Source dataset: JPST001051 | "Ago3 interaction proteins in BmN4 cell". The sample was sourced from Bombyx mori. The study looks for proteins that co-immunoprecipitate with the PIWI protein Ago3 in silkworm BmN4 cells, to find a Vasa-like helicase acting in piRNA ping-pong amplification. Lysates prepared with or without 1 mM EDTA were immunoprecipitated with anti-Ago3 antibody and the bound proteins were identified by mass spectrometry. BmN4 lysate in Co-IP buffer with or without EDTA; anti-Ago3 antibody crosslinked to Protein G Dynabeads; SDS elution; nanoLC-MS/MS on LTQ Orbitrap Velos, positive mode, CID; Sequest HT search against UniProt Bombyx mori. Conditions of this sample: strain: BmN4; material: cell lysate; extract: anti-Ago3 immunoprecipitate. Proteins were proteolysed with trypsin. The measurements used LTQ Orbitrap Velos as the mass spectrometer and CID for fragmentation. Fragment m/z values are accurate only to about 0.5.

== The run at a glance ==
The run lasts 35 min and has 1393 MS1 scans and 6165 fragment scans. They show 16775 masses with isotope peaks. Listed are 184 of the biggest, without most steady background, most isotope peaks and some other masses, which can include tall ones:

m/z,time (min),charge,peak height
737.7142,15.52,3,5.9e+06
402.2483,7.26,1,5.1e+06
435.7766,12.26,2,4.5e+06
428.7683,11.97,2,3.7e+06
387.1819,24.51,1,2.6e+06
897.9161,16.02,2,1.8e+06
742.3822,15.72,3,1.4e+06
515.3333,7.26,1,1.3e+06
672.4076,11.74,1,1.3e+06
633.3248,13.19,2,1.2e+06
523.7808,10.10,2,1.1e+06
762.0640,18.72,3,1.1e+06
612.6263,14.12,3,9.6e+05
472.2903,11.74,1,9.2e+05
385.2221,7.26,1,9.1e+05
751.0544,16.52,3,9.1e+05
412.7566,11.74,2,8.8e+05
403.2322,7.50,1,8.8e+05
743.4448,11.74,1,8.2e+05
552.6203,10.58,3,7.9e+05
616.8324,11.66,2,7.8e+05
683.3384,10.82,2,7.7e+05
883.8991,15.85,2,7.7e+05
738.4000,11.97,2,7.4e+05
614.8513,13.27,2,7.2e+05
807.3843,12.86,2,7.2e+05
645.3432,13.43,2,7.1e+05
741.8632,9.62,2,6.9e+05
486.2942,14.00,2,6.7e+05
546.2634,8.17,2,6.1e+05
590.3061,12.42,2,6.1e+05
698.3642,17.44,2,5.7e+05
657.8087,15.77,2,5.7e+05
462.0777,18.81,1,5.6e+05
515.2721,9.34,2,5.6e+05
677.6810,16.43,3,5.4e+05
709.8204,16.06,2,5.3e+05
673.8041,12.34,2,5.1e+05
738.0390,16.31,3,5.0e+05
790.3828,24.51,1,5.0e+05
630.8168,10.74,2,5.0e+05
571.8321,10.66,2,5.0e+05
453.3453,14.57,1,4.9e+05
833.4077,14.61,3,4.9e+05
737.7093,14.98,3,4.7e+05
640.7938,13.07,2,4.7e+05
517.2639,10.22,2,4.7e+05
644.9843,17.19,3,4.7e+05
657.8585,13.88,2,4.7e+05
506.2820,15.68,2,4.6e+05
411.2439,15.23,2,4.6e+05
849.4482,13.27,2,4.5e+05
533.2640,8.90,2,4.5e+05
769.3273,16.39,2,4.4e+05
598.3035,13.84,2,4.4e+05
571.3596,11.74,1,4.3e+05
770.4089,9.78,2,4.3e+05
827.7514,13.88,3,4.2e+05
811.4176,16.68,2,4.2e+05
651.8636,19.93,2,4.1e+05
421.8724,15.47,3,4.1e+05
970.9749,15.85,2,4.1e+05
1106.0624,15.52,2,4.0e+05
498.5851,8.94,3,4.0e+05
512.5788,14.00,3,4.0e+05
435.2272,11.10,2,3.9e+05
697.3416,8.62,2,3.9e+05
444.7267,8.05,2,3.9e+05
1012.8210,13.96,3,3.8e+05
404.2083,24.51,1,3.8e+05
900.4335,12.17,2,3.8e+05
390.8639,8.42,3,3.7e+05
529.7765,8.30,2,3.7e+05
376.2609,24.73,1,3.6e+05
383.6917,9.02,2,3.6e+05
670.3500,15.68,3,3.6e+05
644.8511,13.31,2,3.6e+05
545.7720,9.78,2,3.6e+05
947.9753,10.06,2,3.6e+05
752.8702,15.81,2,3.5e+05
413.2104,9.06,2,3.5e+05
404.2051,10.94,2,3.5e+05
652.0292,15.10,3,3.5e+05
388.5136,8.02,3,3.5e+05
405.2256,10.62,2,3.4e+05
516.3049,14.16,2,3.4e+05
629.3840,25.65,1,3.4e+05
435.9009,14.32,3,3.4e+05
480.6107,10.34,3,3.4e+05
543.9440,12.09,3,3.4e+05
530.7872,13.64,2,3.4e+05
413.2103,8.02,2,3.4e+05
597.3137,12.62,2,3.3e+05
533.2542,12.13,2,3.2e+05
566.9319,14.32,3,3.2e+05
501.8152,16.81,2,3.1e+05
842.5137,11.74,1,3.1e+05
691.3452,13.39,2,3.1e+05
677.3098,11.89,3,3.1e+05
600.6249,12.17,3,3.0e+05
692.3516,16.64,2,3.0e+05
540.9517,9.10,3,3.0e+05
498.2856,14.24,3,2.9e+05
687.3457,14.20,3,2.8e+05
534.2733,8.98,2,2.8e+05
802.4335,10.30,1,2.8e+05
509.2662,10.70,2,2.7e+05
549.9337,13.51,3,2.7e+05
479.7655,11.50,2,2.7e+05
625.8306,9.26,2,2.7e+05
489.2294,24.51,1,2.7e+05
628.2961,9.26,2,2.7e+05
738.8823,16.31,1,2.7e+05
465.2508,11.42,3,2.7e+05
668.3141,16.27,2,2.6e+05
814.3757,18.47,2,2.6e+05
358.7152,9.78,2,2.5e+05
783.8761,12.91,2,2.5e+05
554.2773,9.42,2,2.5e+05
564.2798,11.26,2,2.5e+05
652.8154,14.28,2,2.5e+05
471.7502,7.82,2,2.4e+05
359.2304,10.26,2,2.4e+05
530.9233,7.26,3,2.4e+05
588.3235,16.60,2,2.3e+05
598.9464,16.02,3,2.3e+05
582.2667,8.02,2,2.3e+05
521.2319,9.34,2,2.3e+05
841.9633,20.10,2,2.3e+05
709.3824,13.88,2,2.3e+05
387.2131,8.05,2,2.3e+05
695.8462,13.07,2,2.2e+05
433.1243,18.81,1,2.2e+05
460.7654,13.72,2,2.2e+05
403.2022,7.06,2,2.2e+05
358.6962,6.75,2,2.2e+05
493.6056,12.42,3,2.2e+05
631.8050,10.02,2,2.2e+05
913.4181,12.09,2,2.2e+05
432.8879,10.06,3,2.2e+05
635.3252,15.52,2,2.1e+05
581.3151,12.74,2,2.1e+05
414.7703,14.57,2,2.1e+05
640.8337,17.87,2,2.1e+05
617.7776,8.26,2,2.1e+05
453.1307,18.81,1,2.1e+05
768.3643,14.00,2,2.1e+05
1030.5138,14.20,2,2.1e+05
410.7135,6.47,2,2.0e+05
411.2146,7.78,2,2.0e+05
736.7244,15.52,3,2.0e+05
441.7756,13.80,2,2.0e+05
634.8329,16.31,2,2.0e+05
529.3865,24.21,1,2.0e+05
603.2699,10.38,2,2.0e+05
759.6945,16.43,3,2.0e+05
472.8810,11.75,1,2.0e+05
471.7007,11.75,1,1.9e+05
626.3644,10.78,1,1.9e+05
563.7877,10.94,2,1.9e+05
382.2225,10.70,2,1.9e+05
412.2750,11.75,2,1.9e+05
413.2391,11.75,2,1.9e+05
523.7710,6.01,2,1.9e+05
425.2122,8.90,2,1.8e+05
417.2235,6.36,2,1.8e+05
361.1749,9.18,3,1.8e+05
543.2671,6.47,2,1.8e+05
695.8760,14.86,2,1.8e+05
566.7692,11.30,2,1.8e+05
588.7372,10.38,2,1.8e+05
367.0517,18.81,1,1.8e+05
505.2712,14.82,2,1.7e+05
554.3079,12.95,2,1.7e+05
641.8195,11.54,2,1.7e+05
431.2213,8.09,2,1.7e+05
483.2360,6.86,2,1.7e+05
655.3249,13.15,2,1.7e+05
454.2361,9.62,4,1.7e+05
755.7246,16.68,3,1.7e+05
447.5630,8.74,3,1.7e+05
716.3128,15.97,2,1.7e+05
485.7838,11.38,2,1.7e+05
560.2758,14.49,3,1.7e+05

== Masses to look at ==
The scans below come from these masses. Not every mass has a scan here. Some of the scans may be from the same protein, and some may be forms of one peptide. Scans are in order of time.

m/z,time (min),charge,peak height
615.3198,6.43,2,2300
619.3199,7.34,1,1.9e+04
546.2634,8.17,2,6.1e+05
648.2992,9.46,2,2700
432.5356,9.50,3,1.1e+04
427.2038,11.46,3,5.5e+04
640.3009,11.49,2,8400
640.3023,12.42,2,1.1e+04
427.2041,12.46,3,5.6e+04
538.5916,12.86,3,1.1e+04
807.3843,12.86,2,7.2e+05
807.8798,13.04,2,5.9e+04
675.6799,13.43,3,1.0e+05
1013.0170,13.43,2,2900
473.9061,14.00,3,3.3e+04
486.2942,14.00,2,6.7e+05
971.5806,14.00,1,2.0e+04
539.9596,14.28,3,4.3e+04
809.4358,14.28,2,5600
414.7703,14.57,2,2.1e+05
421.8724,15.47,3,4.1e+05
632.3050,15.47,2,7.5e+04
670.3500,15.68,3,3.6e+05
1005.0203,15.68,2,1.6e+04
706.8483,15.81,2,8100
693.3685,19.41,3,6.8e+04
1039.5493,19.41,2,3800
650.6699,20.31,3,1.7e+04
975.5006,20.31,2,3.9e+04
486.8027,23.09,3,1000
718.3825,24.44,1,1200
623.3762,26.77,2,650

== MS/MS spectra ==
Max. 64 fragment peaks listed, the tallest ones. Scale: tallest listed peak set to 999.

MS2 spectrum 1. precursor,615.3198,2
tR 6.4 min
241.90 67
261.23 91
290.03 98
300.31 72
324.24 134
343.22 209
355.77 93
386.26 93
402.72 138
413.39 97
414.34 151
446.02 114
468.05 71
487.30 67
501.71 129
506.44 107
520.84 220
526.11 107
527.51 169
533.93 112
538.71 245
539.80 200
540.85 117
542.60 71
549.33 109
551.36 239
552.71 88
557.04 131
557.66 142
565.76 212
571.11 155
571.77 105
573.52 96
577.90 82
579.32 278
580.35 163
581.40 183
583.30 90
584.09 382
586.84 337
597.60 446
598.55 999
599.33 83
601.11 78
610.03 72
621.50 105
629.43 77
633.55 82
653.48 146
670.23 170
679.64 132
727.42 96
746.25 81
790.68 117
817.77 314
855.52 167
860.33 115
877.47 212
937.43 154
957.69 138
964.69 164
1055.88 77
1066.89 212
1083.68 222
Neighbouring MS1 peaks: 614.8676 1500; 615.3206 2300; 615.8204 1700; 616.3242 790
Best hit: VENAHKEFQK, probability 98%
Source protein: Agenet-like domain-containing protein (A0A8R2LVM1)
Assigned peaks:
| m/z | ion |
|---|---|
| 343.22 | b3 |
| 386.26 | a4 |
| 414.34 | b4 |
| 542.60 | b9++ |
| 551.36 | y4 or b5 |
| 1083.68 | b9 |

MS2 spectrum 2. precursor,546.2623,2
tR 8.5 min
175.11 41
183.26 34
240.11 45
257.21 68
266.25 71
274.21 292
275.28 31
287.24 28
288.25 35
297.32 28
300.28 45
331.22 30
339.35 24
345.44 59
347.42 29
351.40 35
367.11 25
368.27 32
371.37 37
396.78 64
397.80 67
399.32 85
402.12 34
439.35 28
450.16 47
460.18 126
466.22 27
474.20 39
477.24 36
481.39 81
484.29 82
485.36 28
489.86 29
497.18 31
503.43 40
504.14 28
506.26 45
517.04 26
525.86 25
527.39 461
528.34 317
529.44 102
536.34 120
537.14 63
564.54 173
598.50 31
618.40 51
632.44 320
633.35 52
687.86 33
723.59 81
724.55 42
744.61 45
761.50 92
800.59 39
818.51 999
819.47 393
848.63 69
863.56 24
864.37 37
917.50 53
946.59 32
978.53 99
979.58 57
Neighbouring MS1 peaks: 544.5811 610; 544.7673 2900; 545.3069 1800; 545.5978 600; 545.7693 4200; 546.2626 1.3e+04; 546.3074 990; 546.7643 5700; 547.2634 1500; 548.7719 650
Best hit: IC[+57.0215]GESAEAVR, probability 99%
Source protein: Agenet-like domain-containing protein (A0A8R2LVM1)
Assigned peaks:
| m/z | ion |
|---|---|
| 175.11 | y1 |
| 274.21 | b2 or y2 |
| 331.22 | b3 |
| 345.44 | y3 |
| 460.18 | b4 |
| 489.86 | y9++ |
| 527.39 | y5-H2O |
| 618.40 | b6 |
| 632.44 | y6 |
| 633.35 | y6 13C |
| 761.50 | y7 |
| 818.51 | y8 |
| 819.47 | y8 13C |
| 917.50 | b9 |
| 978.53 | y9 |
| 979.58 | y9 13C |

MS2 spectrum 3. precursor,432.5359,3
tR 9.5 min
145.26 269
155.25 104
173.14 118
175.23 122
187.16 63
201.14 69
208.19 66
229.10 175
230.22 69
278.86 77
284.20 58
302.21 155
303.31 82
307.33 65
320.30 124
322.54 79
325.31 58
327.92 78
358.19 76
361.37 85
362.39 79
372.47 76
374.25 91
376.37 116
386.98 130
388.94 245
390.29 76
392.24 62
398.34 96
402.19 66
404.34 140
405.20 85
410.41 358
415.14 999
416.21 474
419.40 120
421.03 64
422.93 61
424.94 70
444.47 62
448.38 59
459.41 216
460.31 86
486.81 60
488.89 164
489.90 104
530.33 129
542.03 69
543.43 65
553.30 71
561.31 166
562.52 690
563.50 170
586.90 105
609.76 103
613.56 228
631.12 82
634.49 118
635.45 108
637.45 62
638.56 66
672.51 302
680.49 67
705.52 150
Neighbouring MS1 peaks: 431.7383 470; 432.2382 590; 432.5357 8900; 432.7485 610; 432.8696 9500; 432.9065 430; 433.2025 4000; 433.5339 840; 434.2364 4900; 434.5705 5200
Best hit: ATM[+15.9949]LQEM[+15.9949]HFR, probability 99%
Source protein: Agenet-like domain-containing protein (A0A8R2LVM1)
Assigned peaks:
| m/z | ion |
|---|---|
| 145.26 | a2 |
| 155.25 | b2-H2O |
| 173.14 | b2 |
| 175.23 | y1 |
| 302.21 | b3-H2O |
| 320.30 | b3 |
| 410.41 | b7-H2O++ |
| 419.40 | b7++ |
| 459.41 | y3 |
| 460.31 | y3 13C |
| 488.89 | y7++ |
| 561.31 | b5 or b9++ |
| 562.52 | y8++ |

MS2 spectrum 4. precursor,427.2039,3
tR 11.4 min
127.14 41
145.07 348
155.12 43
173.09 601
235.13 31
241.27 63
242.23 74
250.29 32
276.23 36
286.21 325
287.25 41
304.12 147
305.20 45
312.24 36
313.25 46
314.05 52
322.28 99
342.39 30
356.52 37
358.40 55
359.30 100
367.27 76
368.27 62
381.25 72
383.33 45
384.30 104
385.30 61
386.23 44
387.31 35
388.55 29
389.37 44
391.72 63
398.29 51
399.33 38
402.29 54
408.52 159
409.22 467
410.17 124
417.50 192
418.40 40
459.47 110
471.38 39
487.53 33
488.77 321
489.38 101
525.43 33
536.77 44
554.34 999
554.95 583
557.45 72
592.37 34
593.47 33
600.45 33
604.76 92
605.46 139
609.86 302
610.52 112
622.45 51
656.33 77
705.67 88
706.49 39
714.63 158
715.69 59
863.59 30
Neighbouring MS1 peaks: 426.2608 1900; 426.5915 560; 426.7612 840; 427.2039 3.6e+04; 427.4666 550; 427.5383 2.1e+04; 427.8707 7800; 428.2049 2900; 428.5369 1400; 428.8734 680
Against scan 3, this peptide measures about 16.00 Da lighter. Shared peaks include that scan's b2, y3 and y7++. Shifted by that mass, divided by the ion's charge: that scan's b3 to 304.12, y8++ to 554.34.
Best hit: ATMLQEM[+15.9949]HFR, probability 99%
Source protein: Agenet-like domain-containing protein (A0A8R2LVM1)
Assigned peaks:
| m/z | ion |
|---|---|
| 145.07 | a2 |
| 155.12 | b2-H2O |
| 173.09 | b2 |
| 276.23 | a3 |
| 286.21 | b3-H2O |
| 304.12 | b3 |
| 322.28 | y2 |
| 359.30 | y5-H2O++ |
| 417.50 | b4 |
| 418.40 | b4 13C |
| 459.47 | y3 |
| 488.77 | y7++ |
| 554.34 | y8++ |
| 604.76 | y9++ |
| 863.59 | y6 |

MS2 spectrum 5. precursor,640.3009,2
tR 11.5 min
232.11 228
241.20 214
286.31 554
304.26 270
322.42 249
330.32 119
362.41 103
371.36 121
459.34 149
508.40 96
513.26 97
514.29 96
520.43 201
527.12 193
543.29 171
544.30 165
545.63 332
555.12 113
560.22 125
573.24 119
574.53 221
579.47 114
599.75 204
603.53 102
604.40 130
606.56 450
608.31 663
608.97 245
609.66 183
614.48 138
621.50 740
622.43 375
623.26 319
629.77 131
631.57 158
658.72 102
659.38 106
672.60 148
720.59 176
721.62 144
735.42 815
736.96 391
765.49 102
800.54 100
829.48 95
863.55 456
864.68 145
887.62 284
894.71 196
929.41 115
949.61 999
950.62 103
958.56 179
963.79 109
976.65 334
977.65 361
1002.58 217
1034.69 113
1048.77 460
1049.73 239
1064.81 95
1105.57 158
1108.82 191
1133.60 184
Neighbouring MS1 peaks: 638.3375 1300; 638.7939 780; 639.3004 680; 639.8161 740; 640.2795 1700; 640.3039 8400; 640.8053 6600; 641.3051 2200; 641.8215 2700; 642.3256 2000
The same neutral mass as scan 4, in a different charge state and at about the same time. Recurring here: that scan's b3, y2, y3 and y6.
Best hit: ATMLQEM[+15.9949]HFR, probability 99%
Source protein: Agenet-like domain-containing protein (A0A8R2LVM1)
Assigned peaks:
| m/z | ion |
|---|---|
| 286.31 | b3-H2O |
| 304.26 | b3 |
| 322.42 | y2 |
| 459.34 | y3 |
| 545.63 | b5 or y8-H2O++ |
| 606.56 | y4 |
| 631.57 | parent-H2O++ |
| 735.42 | y5 |
| 863.55 | y6 |
| 864.68 | y6 13C |
| 958.56 | b8 |
| 976.65 | y7 |
| 1105.57 | b9 |

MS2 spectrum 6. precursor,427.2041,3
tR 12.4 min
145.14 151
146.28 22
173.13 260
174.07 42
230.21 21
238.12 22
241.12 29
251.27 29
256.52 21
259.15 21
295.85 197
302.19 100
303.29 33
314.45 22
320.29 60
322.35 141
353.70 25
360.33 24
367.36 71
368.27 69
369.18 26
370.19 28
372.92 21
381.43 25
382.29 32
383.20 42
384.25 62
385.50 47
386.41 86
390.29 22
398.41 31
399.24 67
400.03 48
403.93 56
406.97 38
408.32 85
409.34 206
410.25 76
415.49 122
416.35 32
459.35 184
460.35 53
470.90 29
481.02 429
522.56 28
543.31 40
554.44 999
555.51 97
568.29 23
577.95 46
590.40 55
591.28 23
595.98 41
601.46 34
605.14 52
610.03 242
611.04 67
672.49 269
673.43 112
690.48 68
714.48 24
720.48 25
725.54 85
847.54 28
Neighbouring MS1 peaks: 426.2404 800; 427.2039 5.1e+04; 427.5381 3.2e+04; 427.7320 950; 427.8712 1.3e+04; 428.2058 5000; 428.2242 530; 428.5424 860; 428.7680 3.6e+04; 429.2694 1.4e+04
Same precursor as scan 4. A modification may sit on another residue here, which would move the fragments between the two sites. The peaks in common include scan 4's b2, y2, y3 and y8++.
Best hit: ATM[+15.9949]LQEMHFR, probability 99%
Source protein: Agenet-like domain-containing protein (A0A8R2LVM1)
Assigned peaks:
| m/z | ion |
|---|---|
| 145.14 | a2 |
| 173.13 | b2 |
| 295.85 | y4++ |
| 302.19 | b3-H2O |
| 320.29 | b3 |
| 322.35 | y2 |
| 360.33 | y5++ |
| 415.49 | y6-H2O++ |
| 459.35 | y3 |
| 460.35 | y3 13C |
| 481.02 | y7++ |
| 554.44 | y8++ |
| 590.40 | y4 |
| 591.28 | y4 13C |
| 672.49 | b6-H2O |
| 673.43 | b6-H2O 13C |
| 690.48 | b6 |
| 847.54 | y6 |

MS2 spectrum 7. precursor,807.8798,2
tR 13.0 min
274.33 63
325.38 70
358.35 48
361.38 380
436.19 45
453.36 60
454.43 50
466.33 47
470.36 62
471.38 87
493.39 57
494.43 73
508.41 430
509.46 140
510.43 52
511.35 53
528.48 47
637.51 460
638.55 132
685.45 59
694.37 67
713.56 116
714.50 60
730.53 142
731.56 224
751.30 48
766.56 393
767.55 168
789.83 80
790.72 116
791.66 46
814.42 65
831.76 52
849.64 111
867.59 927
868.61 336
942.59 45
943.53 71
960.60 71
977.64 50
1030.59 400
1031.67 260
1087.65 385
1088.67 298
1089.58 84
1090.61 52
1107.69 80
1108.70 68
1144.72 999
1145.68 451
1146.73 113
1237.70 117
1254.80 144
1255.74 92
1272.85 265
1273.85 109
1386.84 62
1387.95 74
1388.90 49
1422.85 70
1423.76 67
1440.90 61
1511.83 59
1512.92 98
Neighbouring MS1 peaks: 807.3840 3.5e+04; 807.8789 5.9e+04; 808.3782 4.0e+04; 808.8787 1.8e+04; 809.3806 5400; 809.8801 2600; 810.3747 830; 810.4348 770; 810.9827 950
Best hit: INN[+0.9840]QGGYTEEFSVR, probability 70%; else IN[+0.9840]NQGGYTEEFSVR, probability 20%; else INNQ[+0.9840]GGYTEEFSVR, probability 5%
Source protein: Agenet-like domain-containing protein (A0A8R2LVM1)
Assigned peaks for the leading candidate:
| m/z | ion |
|---|---|
| 274.33 | y2 |
| 325.38 | b3-H2O |
| 361.38 | y3 |
| 453.36 | b4-H2O |
| 471.38 | b4 |
| 508.41 | y4 |
| 509.46 | y4 13C |
| 511.35 | b5-NH3 |
| 528.48 | b5 |
| 637.51 | y5 |
| 638.55 | y5 13C |
| 685.45 | y12-H2O++ |
| 730.53 | b7-H2O |
| 731.56 | b7-NH3 |
| 766.56 | y6 |
| 767.55 | y6 13C |
| 849.64 | b8 or y7-H2O |
| 867.59 | y7 |
| 868.61 | y7 13C |
| 960.60 | b9-H2O |
| 1030.59 | y8 |
| 1031.67 | y8 13C |
| 1087.65 | y9 |
| 1088.67 | y9 13C |
| 1107.69 | b10 |
| 1108.70 | b10 13C |
| 1144.72 | y10 |
| 1145.68 | y10 13C |
| 1237.70 | b11-NH3 |
| 1254.80 | b11 or y11-H2O |
| 1272.85 | y11 |
| 1273.85 | y11 13C |
| 1422.85 | b13-H2O |
| 1440.90 | b13 |

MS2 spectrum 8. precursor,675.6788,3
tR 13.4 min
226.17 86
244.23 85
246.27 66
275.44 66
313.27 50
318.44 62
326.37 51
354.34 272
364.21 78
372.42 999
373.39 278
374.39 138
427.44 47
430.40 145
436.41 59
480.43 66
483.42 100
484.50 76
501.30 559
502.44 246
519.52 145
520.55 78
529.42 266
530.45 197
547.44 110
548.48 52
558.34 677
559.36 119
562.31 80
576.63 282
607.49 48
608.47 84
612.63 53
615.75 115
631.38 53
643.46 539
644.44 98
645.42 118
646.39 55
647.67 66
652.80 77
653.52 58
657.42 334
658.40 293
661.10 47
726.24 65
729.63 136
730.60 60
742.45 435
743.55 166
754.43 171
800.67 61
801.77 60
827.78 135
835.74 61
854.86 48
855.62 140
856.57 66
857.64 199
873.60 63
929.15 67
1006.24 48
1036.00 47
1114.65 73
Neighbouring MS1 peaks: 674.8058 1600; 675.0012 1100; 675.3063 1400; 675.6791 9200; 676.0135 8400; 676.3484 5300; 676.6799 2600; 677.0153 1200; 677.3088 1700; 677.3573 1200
Best hit: EELM[+15.9949]GLAIGTHGANIQQAR, probability 99%
Source protein: Agenet-like domain-containing protein (A0A8R2LVM1)
Assigned peaks:
| m/z | ion |
|---|---|
| 246.27 | y2 |
| 354.34 | b3-H2O |
| 372.42 | b3 |
| 373.39 | b3 13C |
| 374.39 | y3 |
| 502.44 | y4 |
| 519.52 | b4 |
| 558.34 | b5-H2O |
| 559.36 | b5-H2O 13C |
| 729.63 | y6 |
| 730.60 | y6 13C |
| 800.67 | y7 |
| 827.78 | y16++ |
| 855.62 | b8-H2O |
| 856.57 | b8-H2O 13C |
| 857.64 | y8 |
| 873.60 | b8 |

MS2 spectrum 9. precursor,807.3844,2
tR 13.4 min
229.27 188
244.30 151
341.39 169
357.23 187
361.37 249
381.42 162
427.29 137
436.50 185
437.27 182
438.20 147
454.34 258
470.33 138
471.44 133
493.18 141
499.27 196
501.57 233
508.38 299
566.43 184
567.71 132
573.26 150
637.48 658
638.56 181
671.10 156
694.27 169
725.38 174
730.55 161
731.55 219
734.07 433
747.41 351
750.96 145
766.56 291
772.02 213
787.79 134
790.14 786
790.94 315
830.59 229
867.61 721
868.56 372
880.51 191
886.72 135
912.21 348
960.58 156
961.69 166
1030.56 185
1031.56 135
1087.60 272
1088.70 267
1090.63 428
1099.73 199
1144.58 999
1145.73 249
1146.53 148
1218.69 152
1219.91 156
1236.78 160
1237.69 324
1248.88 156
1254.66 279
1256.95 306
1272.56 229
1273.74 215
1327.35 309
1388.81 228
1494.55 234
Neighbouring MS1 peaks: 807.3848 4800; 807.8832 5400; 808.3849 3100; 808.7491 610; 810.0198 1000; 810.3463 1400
Best hit: INNQGGYTEEFSVR, probability 99%
Source protein: Agenet-like domain-containing protein (A0A8R2LVM1)
Assigned peaks:
| m/z | ion |
|---|---|
| 361.37 | y3 |
| 470.33 | b4 |
| 499.27 | a5 |
| 508.38 | y4 |
| 566.43 | b6-H2O |
| 637.48 | y5 |
| 638.56 | y5 13C |
| 730.55 | b7-NH3 |
| 747.41 | b7 |
| 750.96 | y13++ |
| 766.56 | y6 |
| 830.59 | b8-H2O |
| 867.61 | y7 |
| 868.56 | y7 13C |
| 960.58 | b9-NH3 |
| 1030.56 | y8 |
| 1031.56 | y8 13C |
| 1087.60 | y9 |
| 1144.58 | y10 |
| 1145.73 | y10 13C |
| 1254.66 | y11-H2O |
| 1272.56 | y11 |
| 1273.74 | y11 13C |

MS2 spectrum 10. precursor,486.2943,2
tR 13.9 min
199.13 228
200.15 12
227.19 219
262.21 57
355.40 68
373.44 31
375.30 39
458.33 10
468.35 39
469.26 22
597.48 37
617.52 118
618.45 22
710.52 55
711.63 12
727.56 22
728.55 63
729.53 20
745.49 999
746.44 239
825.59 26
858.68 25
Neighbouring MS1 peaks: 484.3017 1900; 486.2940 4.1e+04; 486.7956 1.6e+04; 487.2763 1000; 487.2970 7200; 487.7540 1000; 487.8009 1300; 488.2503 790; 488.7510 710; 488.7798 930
Best hit: LIQEILDK, probability 99%
Source protein: Agenet-like domain-containing protein (A0A8R2LVM1)
Assigned peaks:
| m/z | ion |
|---|---|
| 199.13 | a2 |
| 227.19 | b2 |
| 262.21 | y2 |
| 355.40 | b3 |
| 373.44 | y6++ |
| 375.30 | y3 |
| 597.48 | b5 |
| 617.52 | y5 |
| 618.45 | y5 13C |
| 710.52 | b6 |
| 711.63 | b6 13C |
| 727.56 | y6-H2O |
| 728.55 | y6-NH3 |
| 729.53 | y6-NH3 13C |
| 745.49 | y6 |
| 746.44 | y6 13C |
| 825.59 | b7 |
| 858.68 | y7 |

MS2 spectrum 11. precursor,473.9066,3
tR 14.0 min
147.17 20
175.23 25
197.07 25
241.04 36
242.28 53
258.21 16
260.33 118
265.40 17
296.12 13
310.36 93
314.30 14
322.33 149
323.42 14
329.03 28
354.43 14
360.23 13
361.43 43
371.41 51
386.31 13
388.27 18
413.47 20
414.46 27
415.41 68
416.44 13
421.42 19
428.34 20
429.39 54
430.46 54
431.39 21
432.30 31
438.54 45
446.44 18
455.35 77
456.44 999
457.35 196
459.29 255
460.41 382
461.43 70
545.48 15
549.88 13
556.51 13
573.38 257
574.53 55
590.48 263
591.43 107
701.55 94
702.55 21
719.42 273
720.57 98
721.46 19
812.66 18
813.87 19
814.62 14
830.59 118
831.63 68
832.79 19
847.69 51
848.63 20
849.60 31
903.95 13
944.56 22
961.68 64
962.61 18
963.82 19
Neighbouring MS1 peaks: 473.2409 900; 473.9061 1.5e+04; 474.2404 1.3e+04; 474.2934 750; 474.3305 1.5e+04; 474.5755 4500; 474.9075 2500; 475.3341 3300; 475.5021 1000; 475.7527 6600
Compared with scan 6, this peptide measures about 140.11 Da heavier. The peaks in common include scan 6's y2, y3, y4 and y6. Shifted by that mass: scan 6's b3 to 460.41 (b4 here), b6 to 830.59 (b7 here).
Best hit: RATMLQEMHFR, probability 99%
Source protein: Agenet-like domain-containing protein (A0A8R2LVM1)
Assigned peaks:
| m/z | ion |
|---|---|
| 175.23 | y1 |
| 322.33 | y2 |
| 459.29 | y3 |
| 460.41 | b4 |
| 461.43 | b4 13C |
| 573.38 | b5 or y4-NH3 |
| 590.48 | y4 |
| 591.43 | y4 13C |
| 701.55 | b6 |
| 702.55 | b6 13C |
| 719.42 | y5 |
| 720.57 | y5 13C |
| 830.59 | b7 |
| 831.63 | b7 13C |
| 847.69 | y6 |
| 848.63 | y6 13C |
| 944.56 | b8-NH3 |
| 961.68 | b8 |
| 962.61 | b8 13C |

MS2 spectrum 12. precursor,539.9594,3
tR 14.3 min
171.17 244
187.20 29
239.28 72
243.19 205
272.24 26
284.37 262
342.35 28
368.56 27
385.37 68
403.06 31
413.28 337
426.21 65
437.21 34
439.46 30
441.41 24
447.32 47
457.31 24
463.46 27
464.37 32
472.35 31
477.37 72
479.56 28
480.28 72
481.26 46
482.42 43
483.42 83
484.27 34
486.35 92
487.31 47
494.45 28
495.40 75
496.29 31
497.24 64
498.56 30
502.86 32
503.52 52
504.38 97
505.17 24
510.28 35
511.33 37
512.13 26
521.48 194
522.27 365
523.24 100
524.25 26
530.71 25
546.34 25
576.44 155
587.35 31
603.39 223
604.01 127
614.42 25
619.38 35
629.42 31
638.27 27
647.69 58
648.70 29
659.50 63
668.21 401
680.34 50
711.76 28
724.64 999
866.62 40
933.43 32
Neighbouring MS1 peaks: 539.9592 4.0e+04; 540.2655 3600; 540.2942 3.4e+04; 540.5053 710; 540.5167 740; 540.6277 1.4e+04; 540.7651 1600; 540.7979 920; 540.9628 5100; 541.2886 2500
Best hit: AVLEYAEESVRVPR, probability 90%
Source protein: Agenet-like domain-containing protein (A0A8R2LVM1)
Assigned peaks:
| m/z | ion |
|---|---|
| 171.17 | b2 |
| 272.24 | y2 |
| 284.37 | b3 |
| 413.28 | b4 |
| 483.42 | y12+++ |
| 486.35 | y8++ |
| 522.27 | y9++ |
| 576.44 | b5 |
| 603.39 | y10++ |
| 629.42 | b6-H2O |
| 668.21 | y11++ |
| 724.64 | y12++ |

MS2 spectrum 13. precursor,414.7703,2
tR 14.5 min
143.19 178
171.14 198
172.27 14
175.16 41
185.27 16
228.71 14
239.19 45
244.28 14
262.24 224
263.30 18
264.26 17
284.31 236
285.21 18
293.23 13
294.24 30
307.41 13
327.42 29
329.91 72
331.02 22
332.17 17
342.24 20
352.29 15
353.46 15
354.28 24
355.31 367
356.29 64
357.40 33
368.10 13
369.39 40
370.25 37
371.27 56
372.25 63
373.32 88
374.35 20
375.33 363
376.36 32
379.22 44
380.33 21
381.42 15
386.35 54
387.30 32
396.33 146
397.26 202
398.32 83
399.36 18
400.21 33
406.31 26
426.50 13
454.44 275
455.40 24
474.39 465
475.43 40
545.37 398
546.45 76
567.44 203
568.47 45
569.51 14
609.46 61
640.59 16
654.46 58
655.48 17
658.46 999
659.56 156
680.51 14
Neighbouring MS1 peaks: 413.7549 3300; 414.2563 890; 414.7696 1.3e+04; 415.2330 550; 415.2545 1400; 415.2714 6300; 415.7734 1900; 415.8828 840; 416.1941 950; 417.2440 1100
Best hit: AVLAVLSR, probability 99%
Source protein: Agenet-like domain-containing protein (A0A8R2LVM1)
Assigned peaks:
| m/z | ion |
|---|---|
| 143.19 | a2 |
| 171.14 | b2 |
| 175.16 | y1 |
| 262.24 | y2 |
| 284.31 | b3 |
| 329.91 | y6++ |
| 355.31 | b4 |
| 356.29 | b4 13C |
| 375.33 | y3 |
| 376.36 | y3 13C |
| 454.44 | b5 |
| 455.40 | b5 13C |
| 474.39 | y4 |
| 475.43 | y4 13C |
| 545.37 | y5 |
| 546.45 | y5 13C |
| 567.44 | b6 |
| 568.47 | b6 13C |
| 654.46 | b7 |
| 655.48 | b7 13C |
| 658.46 | y6 |
| 659.56 | y6 13C |

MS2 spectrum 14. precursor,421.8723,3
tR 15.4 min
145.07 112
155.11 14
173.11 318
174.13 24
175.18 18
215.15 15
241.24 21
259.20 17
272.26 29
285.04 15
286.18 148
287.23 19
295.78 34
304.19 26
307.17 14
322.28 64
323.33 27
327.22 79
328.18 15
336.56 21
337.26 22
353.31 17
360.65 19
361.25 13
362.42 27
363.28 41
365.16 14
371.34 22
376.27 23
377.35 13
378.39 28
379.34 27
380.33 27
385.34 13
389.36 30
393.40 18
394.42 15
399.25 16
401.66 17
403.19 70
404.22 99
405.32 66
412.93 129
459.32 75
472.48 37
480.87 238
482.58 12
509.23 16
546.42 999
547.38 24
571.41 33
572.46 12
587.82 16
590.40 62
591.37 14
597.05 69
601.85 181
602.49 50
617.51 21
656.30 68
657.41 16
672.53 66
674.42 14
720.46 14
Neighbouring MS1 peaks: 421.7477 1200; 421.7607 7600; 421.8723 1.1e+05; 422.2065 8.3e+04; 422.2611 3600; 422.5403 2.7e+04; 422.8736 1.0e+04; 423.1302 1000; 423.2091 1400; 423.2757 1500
Against scan 5, the neutral mass is about 15.99 Da lighter. Shared peaks include that scan's b3, y2 and y3. Moved by the same mass: that scan's y4 to 590.40.
Best hit: ATMLQEMHFR, probability 99%
Source protein: Agenet-like domain-containing protein (A0A8R2LVM1)
Assigned peaks:
| m/z | ion |
|---|---|
| 145.07 | a2 |
| 173.11 | b2 |
| 286.18 | b3-H2O |
| 304.19 | b3 |
| 322.28 | y2 |
| 459.32 | y3 |
| 480.87 | y7++ |
| 546.42 | y8++ |
| 590.40 | y4 |
| 591.37 | y4 13C |
| 597.05 | y9++ |

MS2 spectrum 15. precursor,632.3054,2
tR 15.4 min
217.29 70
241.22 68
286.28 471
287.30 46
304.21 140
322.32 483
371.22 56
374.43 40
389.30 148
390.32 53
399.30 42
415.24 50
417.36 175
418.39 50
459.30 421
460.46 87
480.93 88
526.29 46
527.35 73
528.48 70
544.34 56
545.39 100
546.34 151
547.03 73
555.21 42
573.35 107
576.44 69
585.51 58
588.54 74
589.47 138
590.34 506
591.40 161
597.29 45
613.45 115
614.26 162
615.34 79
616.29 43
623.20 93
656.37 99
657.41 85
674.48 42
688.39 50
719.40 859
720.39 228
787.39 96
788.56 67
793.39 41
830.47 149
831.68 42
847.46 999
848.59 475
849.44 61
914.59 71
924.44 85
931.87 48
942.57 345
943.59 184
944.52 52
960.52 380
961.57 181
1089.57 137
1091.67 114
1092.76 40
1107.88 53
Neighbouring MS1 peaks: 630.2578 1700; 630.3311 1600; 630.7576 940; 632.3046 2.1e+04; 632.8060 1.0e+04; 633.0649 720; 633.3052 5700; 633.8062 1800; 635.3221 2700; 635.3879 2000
The same neutral mass as scan 14, in a different charge state and at about the same time. Recurring here: scan 14's b3, y2, y3, y4, y7++ and y8++.
Best hit: ATMLQEMHFR, probability 99%
Source protein: Agenet-like domain-containing protein (A0A8R2LVM1)
Assigned peaks:
| m/z | ion |
|---|---|
| 286.28 | b3-H2O |
| 304.21 | b3 |
| 322.32 | y2 |
| 389.30 | a4 |
| 399.30 | b4-H2O |
| 417.36 | b4 |
| 418.39 | b4 13C |
| 459.30 | y3 |
| 460.46 | y3 13C |
| 480.93 | y7++ |
| 527.35 | b5-H2O |
| 545.39 | b5 |
| 546.34 | y8++ |
| 573.35 | y4-NH3 |
| 590.34 | y4 |
| 591.40 | y4 13C |
| 623.20 | parent-H2O++ |
| 656.37 | b6-H2O |
| 674.48 | b6 |
| 719.40 | y5 |
| 720.39 | y5 13C |
| 787.39 | b7-H2O |
| 830.47 | y6-NH3 |
| 847.46 | y6 |
| 848.59 | y6 13C |
| 914.59 | a8 |
| 924.44 | b8-H2O |
| 942.57 | b8 |
| 943.59 | b8 13C |
| 960.52 | y7 |
| 961.57 | y7 13C |
| 1089.57 | b9 |
| 1091.67 | y8 |
| 1092.76 | y8 13C |

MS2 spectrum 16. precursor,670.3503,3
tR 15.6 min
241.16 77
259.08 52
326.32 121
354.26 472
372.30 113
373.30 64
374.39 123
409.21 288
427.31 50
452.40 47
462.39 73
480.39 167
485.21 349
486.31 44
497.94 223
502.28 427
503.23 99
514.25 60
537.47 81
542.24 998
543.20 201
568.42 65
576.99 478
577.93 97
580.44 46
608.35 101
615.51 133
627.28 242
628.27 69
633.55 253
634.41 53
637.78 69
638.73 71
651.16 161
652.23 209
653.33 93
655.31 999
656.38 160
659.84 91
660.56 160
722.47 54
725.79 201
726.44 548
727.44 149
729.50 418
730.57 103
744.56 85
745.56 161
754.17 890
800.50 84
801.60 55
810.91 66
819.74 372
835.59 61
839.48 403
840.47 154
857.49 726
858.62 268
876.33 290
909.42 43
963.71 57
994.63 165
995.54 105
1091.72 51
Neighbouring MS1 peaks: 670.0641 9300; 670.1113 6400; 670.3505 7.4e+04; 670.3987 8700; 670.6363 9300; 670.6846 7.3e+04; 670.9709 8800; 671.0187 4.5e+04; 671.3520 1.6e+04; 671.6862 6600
Compared with scan 8, the neutral mass is about 15.99 Da lighter. Recurring here: that scan's b3, y3, y4, y6 and y7. Moved by the same mass, divided by the ion's charge: that scan's y16++ to 819.74.
Best hit: EELMGLAIGTHGANIQQAR, probability 99%
Source protein: Agenet-like domain-containing protein (A0A8R2LVM1)
Assigned peaks:
| m/z | ion |
|---|---|
| 241.16 | b2-H2O |
| 259.08 | b2 |
| 354.26 | b3-H2O |
| 372.30 | b3 |
| 374.39 | y3 |
| 485.21 | b4-H2O |
| 486.31 | b4-H2O 13C |
| 497.94 | y9++ |
| 502.28 | y4 |
| 542.24 | b5-H2O |
| 543.20 | b5-H2O 13C |
| 576.99 | y11++ or b11++ |
| 615.51 | y5 |
| 633.55 | y12++ |
| 655.31 | b6-H2O |
| 656.38 | b6-H2O 13C |
| 725.79 | y14++ |
| 726.44 | b7-H2O |
| 727.44 | b7-H2O 13C |
| 729.50 | y6 |
| 730.57 | y6 13C |
| 754.17 | y15++ |
| 800.50 | y7 |
| 801.60 | y7 13C |
| 819.74 | y16++ |
| 839.48 | y8-H2O or b8-H2O |
| 857.49 | y8 or b8 |
| 876.33 | y17++ |
| 994.63 | y9 |
| 995.54 | y9 13C |

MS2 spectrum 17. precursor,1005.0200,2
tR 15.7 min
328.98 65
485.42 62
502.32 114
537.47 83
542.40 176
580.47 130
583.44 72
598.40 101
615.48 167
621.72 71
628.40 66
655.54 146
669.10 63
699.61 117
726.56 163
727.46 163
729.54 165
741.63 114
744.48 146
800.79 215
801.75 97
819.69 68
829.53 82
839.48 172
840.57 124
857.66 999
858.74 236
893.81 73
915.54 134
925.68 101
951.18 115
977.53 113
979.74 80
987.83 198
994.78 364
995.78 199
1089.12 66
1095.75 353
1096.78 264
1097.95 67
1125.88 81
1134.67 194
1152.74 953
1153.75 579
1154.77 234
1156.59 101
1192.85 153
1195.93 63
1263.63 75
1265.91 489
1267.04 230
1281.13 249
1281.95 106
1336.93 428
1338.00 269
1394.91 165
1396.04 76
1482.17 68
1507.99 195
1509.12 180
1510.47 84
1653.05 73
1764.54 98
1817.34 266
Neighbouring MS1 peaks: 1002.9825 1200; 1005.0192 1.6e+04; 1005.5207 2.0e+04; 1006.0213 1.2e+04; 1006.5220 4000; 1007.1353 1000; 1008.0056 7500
The same neutral mass as scan 16, in a different charge state and at about the same time. Shared peaks include scan 16's y4, y5, y6, y7, y9 and y16++.
Best hit: EELMGLAIGTHGANIQQAR, probability 99%
Source protein: Agenet-like domain-containing protein (A0A8R2LVM1)
Assigned peaks:
| m/z | ion |
|---|---|
| 502.32 | y4 |
| 542.40 | b5-H2O |
| 615.48 | y5 |
| 655.54 | b6-H2O |
| 669.10 | y13++ |
| 726.56 | b7-H2O |
| 729.54 | y6 |
| 744.48 | b7 |
| 800.79 | y7 |
| 801.75 | y7 13C |
| 819.69 | y16++ |
| 857.66 | y8 or b8 |
| 994.78 | y9 |
| 995.78 | y9 13C |
| 1095.75 | y10 |
| 1096.78 | y10 13C |
| 1134.67 | b11-H2O |
| 1152.74 | y11 |
| 1153.75 | y11 13C |
| 1265.91 | y12 |
| 1267.04 | y12 13C |
| 1336.93 | y13 |
| 1338.00 | y13 13C |
| 1394.91 | b14 |
| 1396.04 | b14 13C |
| 1507.99 | b15 |
| 1509.12 | b15 13C |

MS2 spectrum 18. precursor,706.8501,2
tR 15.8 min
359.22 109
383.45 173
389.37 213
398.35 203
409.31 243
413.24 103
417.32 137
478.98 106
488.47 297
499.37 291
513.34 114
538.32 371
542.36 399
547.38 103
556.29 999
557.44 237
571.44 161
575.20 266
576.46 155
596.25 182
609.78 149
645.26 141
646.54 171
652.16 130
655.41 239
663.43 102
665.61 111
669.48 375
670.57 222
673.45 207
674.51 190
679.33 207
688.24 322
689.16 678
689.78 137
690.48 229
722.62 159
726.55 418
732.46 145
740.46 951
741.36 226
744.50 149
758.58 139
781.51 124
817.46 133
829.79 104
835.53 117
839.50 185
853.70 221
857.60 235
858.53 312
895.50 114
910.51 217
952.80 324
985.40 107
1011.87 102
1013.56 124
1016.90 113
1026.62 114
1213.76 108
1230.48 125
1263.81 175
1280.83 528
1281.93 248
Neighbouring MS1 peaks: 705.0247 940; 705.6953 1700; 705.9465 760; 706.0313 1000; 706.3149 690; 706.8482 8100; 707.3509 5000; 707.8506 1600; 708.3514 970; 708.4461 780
Relative to scan 17, the neutral mass is about 596.34 Da lighter. Recurring here: that scan's b7. Moved by the same mass: scan 17's y9 to 398.35 (y4 here), y10 to 499.37 (y5 here), y11 to 556.29 (y6 here), y12 to 669.48 (y7 here), y13 to 740.46 (y8 here).
Best hit: EELMGLAIGTHGAN, probability 99%
Source protein: Agenet-like domain-containing protein (A0A8R2LVM1)
Assigned peaks:
| m/z | ion |
|---|---|
| 398.35 | y4 |
| 499.37 | y5 |
| 538.32 | y6-H2O |
| 542.36 | b5-H2O |
| 556.29 | y6 |
| 557.44 | y6 13C |
| 655.41 | b6-H2O |
| 669.48 | y7 |
| 673.45 | b6 |
| 726.55 | b7-H2O |
| 740.46 | y8 |
| 741.36 | y8 13C |
| 744.50 | b7 |
| 835.53 | y9-H2O |
| 839.50 | b8-H2O |
| 853.70 | y9 |
| 857.60 | b8 |
| 910.51 | y10 |
| 1280.83 | b13 |
| 1281.93 | b13 13C |

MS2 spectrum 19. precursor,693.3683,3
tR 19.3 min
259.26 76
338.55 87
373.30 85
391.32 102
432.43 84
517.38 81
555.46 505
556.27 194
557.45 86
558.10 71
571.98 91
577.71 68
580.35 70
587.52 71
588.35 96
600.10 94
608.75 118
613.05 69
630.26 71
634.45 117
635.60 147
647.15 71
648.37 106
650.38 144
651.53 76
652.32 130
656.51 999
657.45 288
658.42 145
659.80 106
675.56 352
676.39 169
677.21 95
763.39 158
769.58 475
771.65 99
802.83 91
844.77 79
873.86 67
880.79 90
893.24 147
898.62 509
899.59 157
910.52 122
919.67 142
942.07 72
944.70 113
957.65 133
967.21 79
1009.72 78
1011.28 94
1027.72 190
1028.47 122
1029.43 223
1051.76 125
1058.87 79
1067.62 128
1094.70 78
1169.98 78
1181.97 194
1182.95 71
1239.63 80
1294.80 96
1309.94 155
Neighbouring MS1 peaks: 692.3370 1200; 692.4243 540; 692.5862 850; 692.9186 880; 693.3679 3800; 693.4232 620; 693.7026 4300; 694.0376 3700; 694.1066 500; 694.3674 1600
Best hit: KLPGVSNIELEELTC[+57.0215]TFK, probability 90%
Source protein: Agenet-like domain-containing protein (A0A8R2LVM1)
Assigned peaks:
| m/z | ion |
|---|---|
| 555.46 | y4 |
| 556.27 | y4 13C |
| 635.60 | y10++ |
| 656.51 | y5 |
| 657.45 | y5 13C |
| 769.58 | y6 |
| 893.24 | b16++ |
| 898.62 | y7 |
| 899.59 | y7 13C |
| 957.65 | b17-H2O++ |
| 1009.72 | y8-H2O |
| 1027.72 | y8 |
| 1051.76 | b10 |
| 1309.94 | b12 |

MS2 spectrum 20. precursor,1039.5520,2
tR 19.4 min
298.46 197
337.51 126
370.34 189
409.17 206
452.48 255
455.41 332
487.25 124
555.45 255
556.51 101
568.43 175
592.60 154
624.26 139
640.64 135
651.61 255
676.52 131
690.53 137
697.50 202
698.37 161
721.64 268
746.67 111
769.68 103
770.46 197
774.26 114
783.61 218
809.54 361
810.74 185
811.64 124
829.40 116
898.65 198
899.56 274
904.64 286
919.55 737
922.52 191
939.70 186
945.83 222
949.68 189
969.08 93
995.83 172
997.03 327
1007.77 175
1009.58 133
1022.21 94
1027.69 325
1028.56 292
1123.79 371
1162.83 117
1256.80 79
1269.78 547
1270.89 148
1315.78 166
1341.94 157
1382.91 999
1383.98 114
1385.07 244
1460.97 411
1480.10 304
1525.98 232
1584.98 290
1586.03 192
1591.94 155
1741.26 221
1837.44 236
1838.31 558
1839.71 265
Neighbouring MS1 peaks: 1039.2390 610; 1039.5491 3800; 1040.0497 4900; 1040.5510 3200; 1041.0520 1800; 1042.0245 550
The same neutral mass as scan 19, in a different charge state and at about the same time. The peaks in common include that scan's y4, y6, y7 and y8.
Best hit: KLPGVSNIELEELTC[+57.0215]TFK, probability 90%
Source protein: Agenet-like domain-containing protein (A0A8R2LVM1)
Assigned peaks:
| m/z | ion |
|---|---|
| 555.45 | y4 |
| 556.51 | y4 13C |
| 769.68 | y6 |
| 809.54 | b8 |
| 898.65 | y7 |
| 1009.58 | y8-H2O |
| 1027.69 | y8 |
| 1123.79 | y9-NH3 |
| 1162.83 | b11-H2O |
| 1269.78 | y10 |
| 1270.89 | y10 13C |
| 1382.91 | y11 |
| 1383.98 | y11 13C |

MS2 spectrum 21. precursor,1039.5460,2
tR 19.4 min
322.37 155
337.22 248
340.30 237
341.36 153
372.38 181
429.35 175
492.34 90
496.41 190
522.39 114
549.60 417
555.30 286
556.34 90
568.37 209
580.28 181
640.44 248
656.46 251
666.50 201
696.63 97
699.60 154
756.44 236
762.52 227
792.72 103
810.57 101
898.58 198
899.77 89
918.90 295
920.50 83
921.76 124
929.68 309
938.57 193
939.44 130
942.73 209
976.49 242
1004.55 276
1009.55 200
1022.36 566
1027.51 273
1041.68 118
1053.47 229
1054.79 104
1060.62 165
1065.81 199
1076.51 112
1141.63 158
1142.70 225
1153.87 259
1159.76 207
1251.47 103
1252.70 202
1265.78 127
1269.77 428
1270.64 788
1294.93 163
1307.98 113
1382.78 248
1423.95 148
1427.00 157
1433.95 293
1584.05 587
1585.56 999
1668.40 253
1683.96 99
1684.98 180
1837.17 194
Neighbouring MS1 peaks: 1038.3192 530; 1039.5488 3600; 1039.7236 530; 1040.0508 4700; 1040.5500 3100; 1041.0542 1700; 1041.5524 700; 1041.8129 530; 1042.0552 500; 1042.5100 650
Same neutral mass as scan 19, at another charge and at about the same time. The peaks in common include that scan's y4, y5, y7 and y8.
Best hit: KLPGVSNIELEELTC[+57.0215]TFK, probability 99%
Source protein: Agenet-like domain-containing protein (A0A8R2LVM1)
Assigned peaks:
| m/z | ion |
|---|---|
| 322.37 | b3-NH3 |
| 555.30 | y4 |
| 556.34 | y4 13C |
| 656.46 | y5 |
| 696.63 | b7 |
| 792.72 | y13++ or b8-NH3 |
| 898.58 | y7 |
| 899.77 | y7 13C |
| 920.50 | b9-H2O |
| 921.76 | b9-NH3 |
| 938.57 | b9 |
| 939.44 | b9 13C |
| 1009.55 | y8-H2O |
| 1027.51 | y8 |
| 1252.70 | y10-NH3 |
| 1269.77 | y10 |
| 1382.78 | y11 |
| 1584.05 | y13 |
| 1683.96 | b15 |
| 1837.17 | y16 |

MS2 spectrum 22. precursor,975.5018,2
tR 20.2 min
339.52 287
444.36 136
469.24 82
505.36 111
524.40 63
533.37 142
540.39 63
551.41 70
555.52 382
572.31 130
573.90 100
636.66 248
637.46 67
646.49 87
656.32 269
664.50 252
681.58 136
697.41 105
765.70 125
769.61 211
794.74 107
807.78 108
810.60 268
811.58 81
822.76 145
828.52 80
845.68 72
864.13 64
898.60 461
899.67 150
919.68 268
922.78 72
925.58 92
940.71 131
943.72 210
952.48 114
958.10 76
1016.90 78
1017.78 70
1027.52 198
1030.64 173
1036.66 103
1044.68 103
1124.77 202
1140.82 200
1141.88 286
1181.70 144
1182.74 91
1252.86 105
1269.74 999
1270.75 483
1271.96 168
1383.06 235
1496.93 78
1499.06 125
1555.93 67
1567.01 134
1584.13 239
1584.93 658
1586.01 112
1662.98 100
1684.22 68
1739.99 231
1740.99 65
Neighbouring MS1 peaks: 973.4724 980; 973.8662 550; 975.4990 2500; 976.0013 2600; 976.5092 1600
Compared with scan 21, this peptide measures about 128.09 Da lighter. Recurring here: that scan's y4, y5, y7, y8, y10, y11 and y13. Shifted by that mass: scan 21's b9 to 810.60 (b8 here), b15 to 1555.93 (b14 here).
Best hit: LPGVSNIELEELTC[+57.0215]TFK, probability 99%
Source protein: Agenet-like domain-containing protein (A0A8R2LVM1)
Assigned peaks:
| m/z | ion |
|---|---|
| 339.52 | a4 |
| 540.39 | a6 |
| 551.41 | b6-NH3 |
| 555.52 | y4 |
| 656.32 | y5 |
| 664.50 | b7-NH3 |
| 681.58 | b7 |
| 769.61 | y6 |
| 810.60 | b8 |
| 811.58 | b8 13C |
| 898.60 | y7 |
| 899.67 | y7 13C |
| 1027.52 | y8 |
| 1140.82 | y9 |
| 1181.70 | b11 |
| 1182.74 | b11 13C |
| 1269.74 | y10 |
| 1270.75 | y10 13C |
| 1383.06 | y11 |
| 1496.93 | y12 |
| 1555.93 | b14 |
| 1584.13 | y13 |
| 1739.99 | y15 |
| 1740.99 | y15 13C |

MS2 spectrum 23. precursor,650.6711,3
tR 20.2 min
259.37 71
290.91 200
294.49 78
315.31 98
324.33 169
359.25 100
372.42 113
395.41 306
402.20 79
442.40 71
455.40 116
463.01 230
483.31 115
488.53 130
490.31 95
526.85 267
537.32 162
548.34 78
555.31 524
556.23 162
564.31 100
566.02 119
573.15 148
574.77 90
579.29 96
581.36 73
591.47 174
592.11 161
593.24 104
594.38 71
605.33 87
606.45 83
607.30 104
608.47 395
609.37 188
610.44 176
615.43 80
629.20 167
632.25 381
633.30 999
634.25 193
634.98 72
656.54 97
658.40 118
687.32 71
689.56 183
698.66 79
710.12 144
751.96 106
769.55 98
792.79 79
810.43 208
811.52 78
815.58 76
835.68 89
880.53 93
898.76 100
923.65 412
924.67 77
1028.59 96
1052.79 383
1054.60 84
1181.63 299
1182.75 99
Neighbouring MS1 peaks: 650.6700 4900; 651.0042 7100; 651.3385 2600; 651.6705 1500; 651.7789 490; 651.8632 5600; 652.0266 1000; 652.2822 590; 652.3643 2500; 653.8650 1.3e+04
The same neutral mass as scan 22, at another charge and at about the same time. The peaks in common include that scan's b8, b11, y4, y5, y6 and y7.
Best hit: LPGVSNIELEELTC[+57.0215]TFK, probability 99%
Source protein: Agenet-like domain-containing protein (A0A8R2LVM1)
Assigned peaks:
| m/z | ion |
|---|---|
| 294.49 | y2 |
| 395.41 | y3 |
| 526.85 | b10++ |
| 537.32 | y4-H2O |
| 555.31 | y4 |
| 556.23 | y4 13C |
| 591.47 | b11++ |
| 656.54 | y5 |
| 689.56 | b13-H2O++ |
| 698.66 | b13++ |
| 769.55 | y6 |
| 792.79 | y13++ |
| 810.43 | b8 |
| 811.52 | b8 13C |
| 880.53 | y7-H2O |
| 898.76 | y7 |
| 923.65 | b9 |
| 924.67 | b9 13C |
| 1052.79 | b10 |
| 1181.63 | b11 |
| 1182.75 | b11 13C |

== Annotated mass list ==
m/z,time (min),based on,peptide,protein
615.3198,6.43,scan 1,VENAHKEFQK,Agenet-like domain-containing protein (A0A8R2LVM1)
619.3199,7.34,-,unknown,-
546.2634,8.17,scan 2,IC[+57.0215]GESAEAVR,Agenet-like domain-containing protein (A0A8R2LVM1)
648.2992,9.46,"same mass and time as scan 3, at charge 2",ATM[+15.9949]LQEM[+15.9949]HFR,Agenet-like domain-containing protein (A0A8R2LVM1)
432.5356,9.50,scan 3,ATM[+15.9949]LQEM[+15.9949]HFR,Agenet-like domain-containing protein (A0A8R2LVM1)
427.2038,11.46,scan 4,ATMLQEM[+15.9949]HFR,Agenet-like domain-containing protein (A0A8R2LVM1)
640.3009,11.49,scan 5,ATMLQEM[+15.9949]HFR,Agenet-like domain-containing protein (A0A8R2LVM1)
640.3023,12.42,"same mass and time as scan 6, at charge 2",ATM[+15.9949]LQEMHFR,Agenet-like domain-containing protein (A0A8R2LVM1)
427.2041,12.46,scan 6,ATM[+15.9949]LQEMHFR,Agenet-like domain-containing protein (A0A8R2LVM1)
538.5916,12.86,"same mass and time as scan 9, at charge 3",INNQGGYTEEFSVR,Agenet-like domain-containing protein (A0A8R2LVM1)
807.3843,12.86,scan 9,INNQGGYTEEFSVR,Agenet-like domain-containing protein (A0A8R2LVM1)
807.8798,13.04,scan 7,INN[+0.9840]QGGYTEEFSVR (site uncertain),Agenet-like domain-containing protein (A0A8R2LVM1)
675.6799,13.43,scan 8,EELM[+15.9949]GLAIGTHGANIQQAR,Agenet-like domain-containing protein (A0A8R2LVM1)
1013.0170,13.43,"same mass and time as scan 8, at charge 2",EELM[+15.9949]GLAIGTHGANIQQAR,Agenet-like domain-containing protein (A0A8R2LVM1)
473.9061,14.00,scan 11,RATMLQEMHFR,Agenet-like domain-containing protein (A0A8R2LVM1)
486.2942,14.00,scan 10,LIQEILDK,Agenet-like domain-containing protein (A0A8R2LVM1)
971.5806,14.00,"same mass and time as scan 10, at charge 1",LIQEILDK,Agenet-like domain-containing protein (A0A8R2LVM1)
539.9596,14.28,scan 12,AVLEYAEESVRVPR,Agenet-like domain-containing protein (A0A8R2LVM1)
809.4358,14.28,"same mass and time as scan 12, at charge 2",AVLEYAEESVRVPR,Agenet-like domain-containing protein (A0A8R2LVM1)
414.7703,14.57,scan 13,AVLAVLSR,Agenet-like domain-containing protein (A0A8R2LVM1)
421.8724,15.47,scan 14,ATMLQEMHFR,Agenet-like domain-containing protein (A0A8R2LVM1)
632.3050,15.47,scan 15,ATMLQEMHFR,Agenet-like domain-containing protein (A0A8R2LVM1)
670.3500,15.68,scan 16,EELMGLAIGTHGANIQQAR,Agenet-like domain-containing protein (A0A8R2LVM1)
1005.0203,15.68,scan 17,EELMGLAIGTHGANIQQAR,Agenet-like domain-containing protein (A0A8R2LVM1)
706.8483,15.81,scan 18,EELMGLAIGTHGAN,Agenet-like domain-containing protein (A0A8R2LVM1)
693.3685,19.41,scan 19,KLPGVSNIELEELTC[+57.0215]TFK,Agenet-like domain-containing protein (A0A8R2LVM1)
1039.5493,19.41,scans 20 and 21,KLPGVSNIELEELTC[+57.0215]TFK,Agenet-like domain-containing protein (A0A8R2LVM1)
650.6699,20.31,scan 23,LPGVSNIELEELTC[+57.0215]TFK,Agenet-like domain-containing protein (A0A8R2LVM1)
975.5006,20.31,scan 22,LPGVSNIELEELTC[+57.0215]TFK,Agenet-like domain-containing protein (A0A8R2LVM1)
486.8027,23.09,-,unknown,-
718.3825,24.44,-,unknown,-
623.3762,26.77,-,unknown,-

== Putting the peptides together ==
- Scans 1, 2, 3, 4, 5, 6, 7, 8, 9, 10, 11, 12, 13, 14, 15, 16, 17, 18, 19, 20, 21, 22 and 23: 12 peptides of Agenet-like domain-containing protein (A0A8R2LVM1). These scans cover residues 150-159, 173-180, 187-197, 221-281, 285-298 and 311-318 of its 547 residues.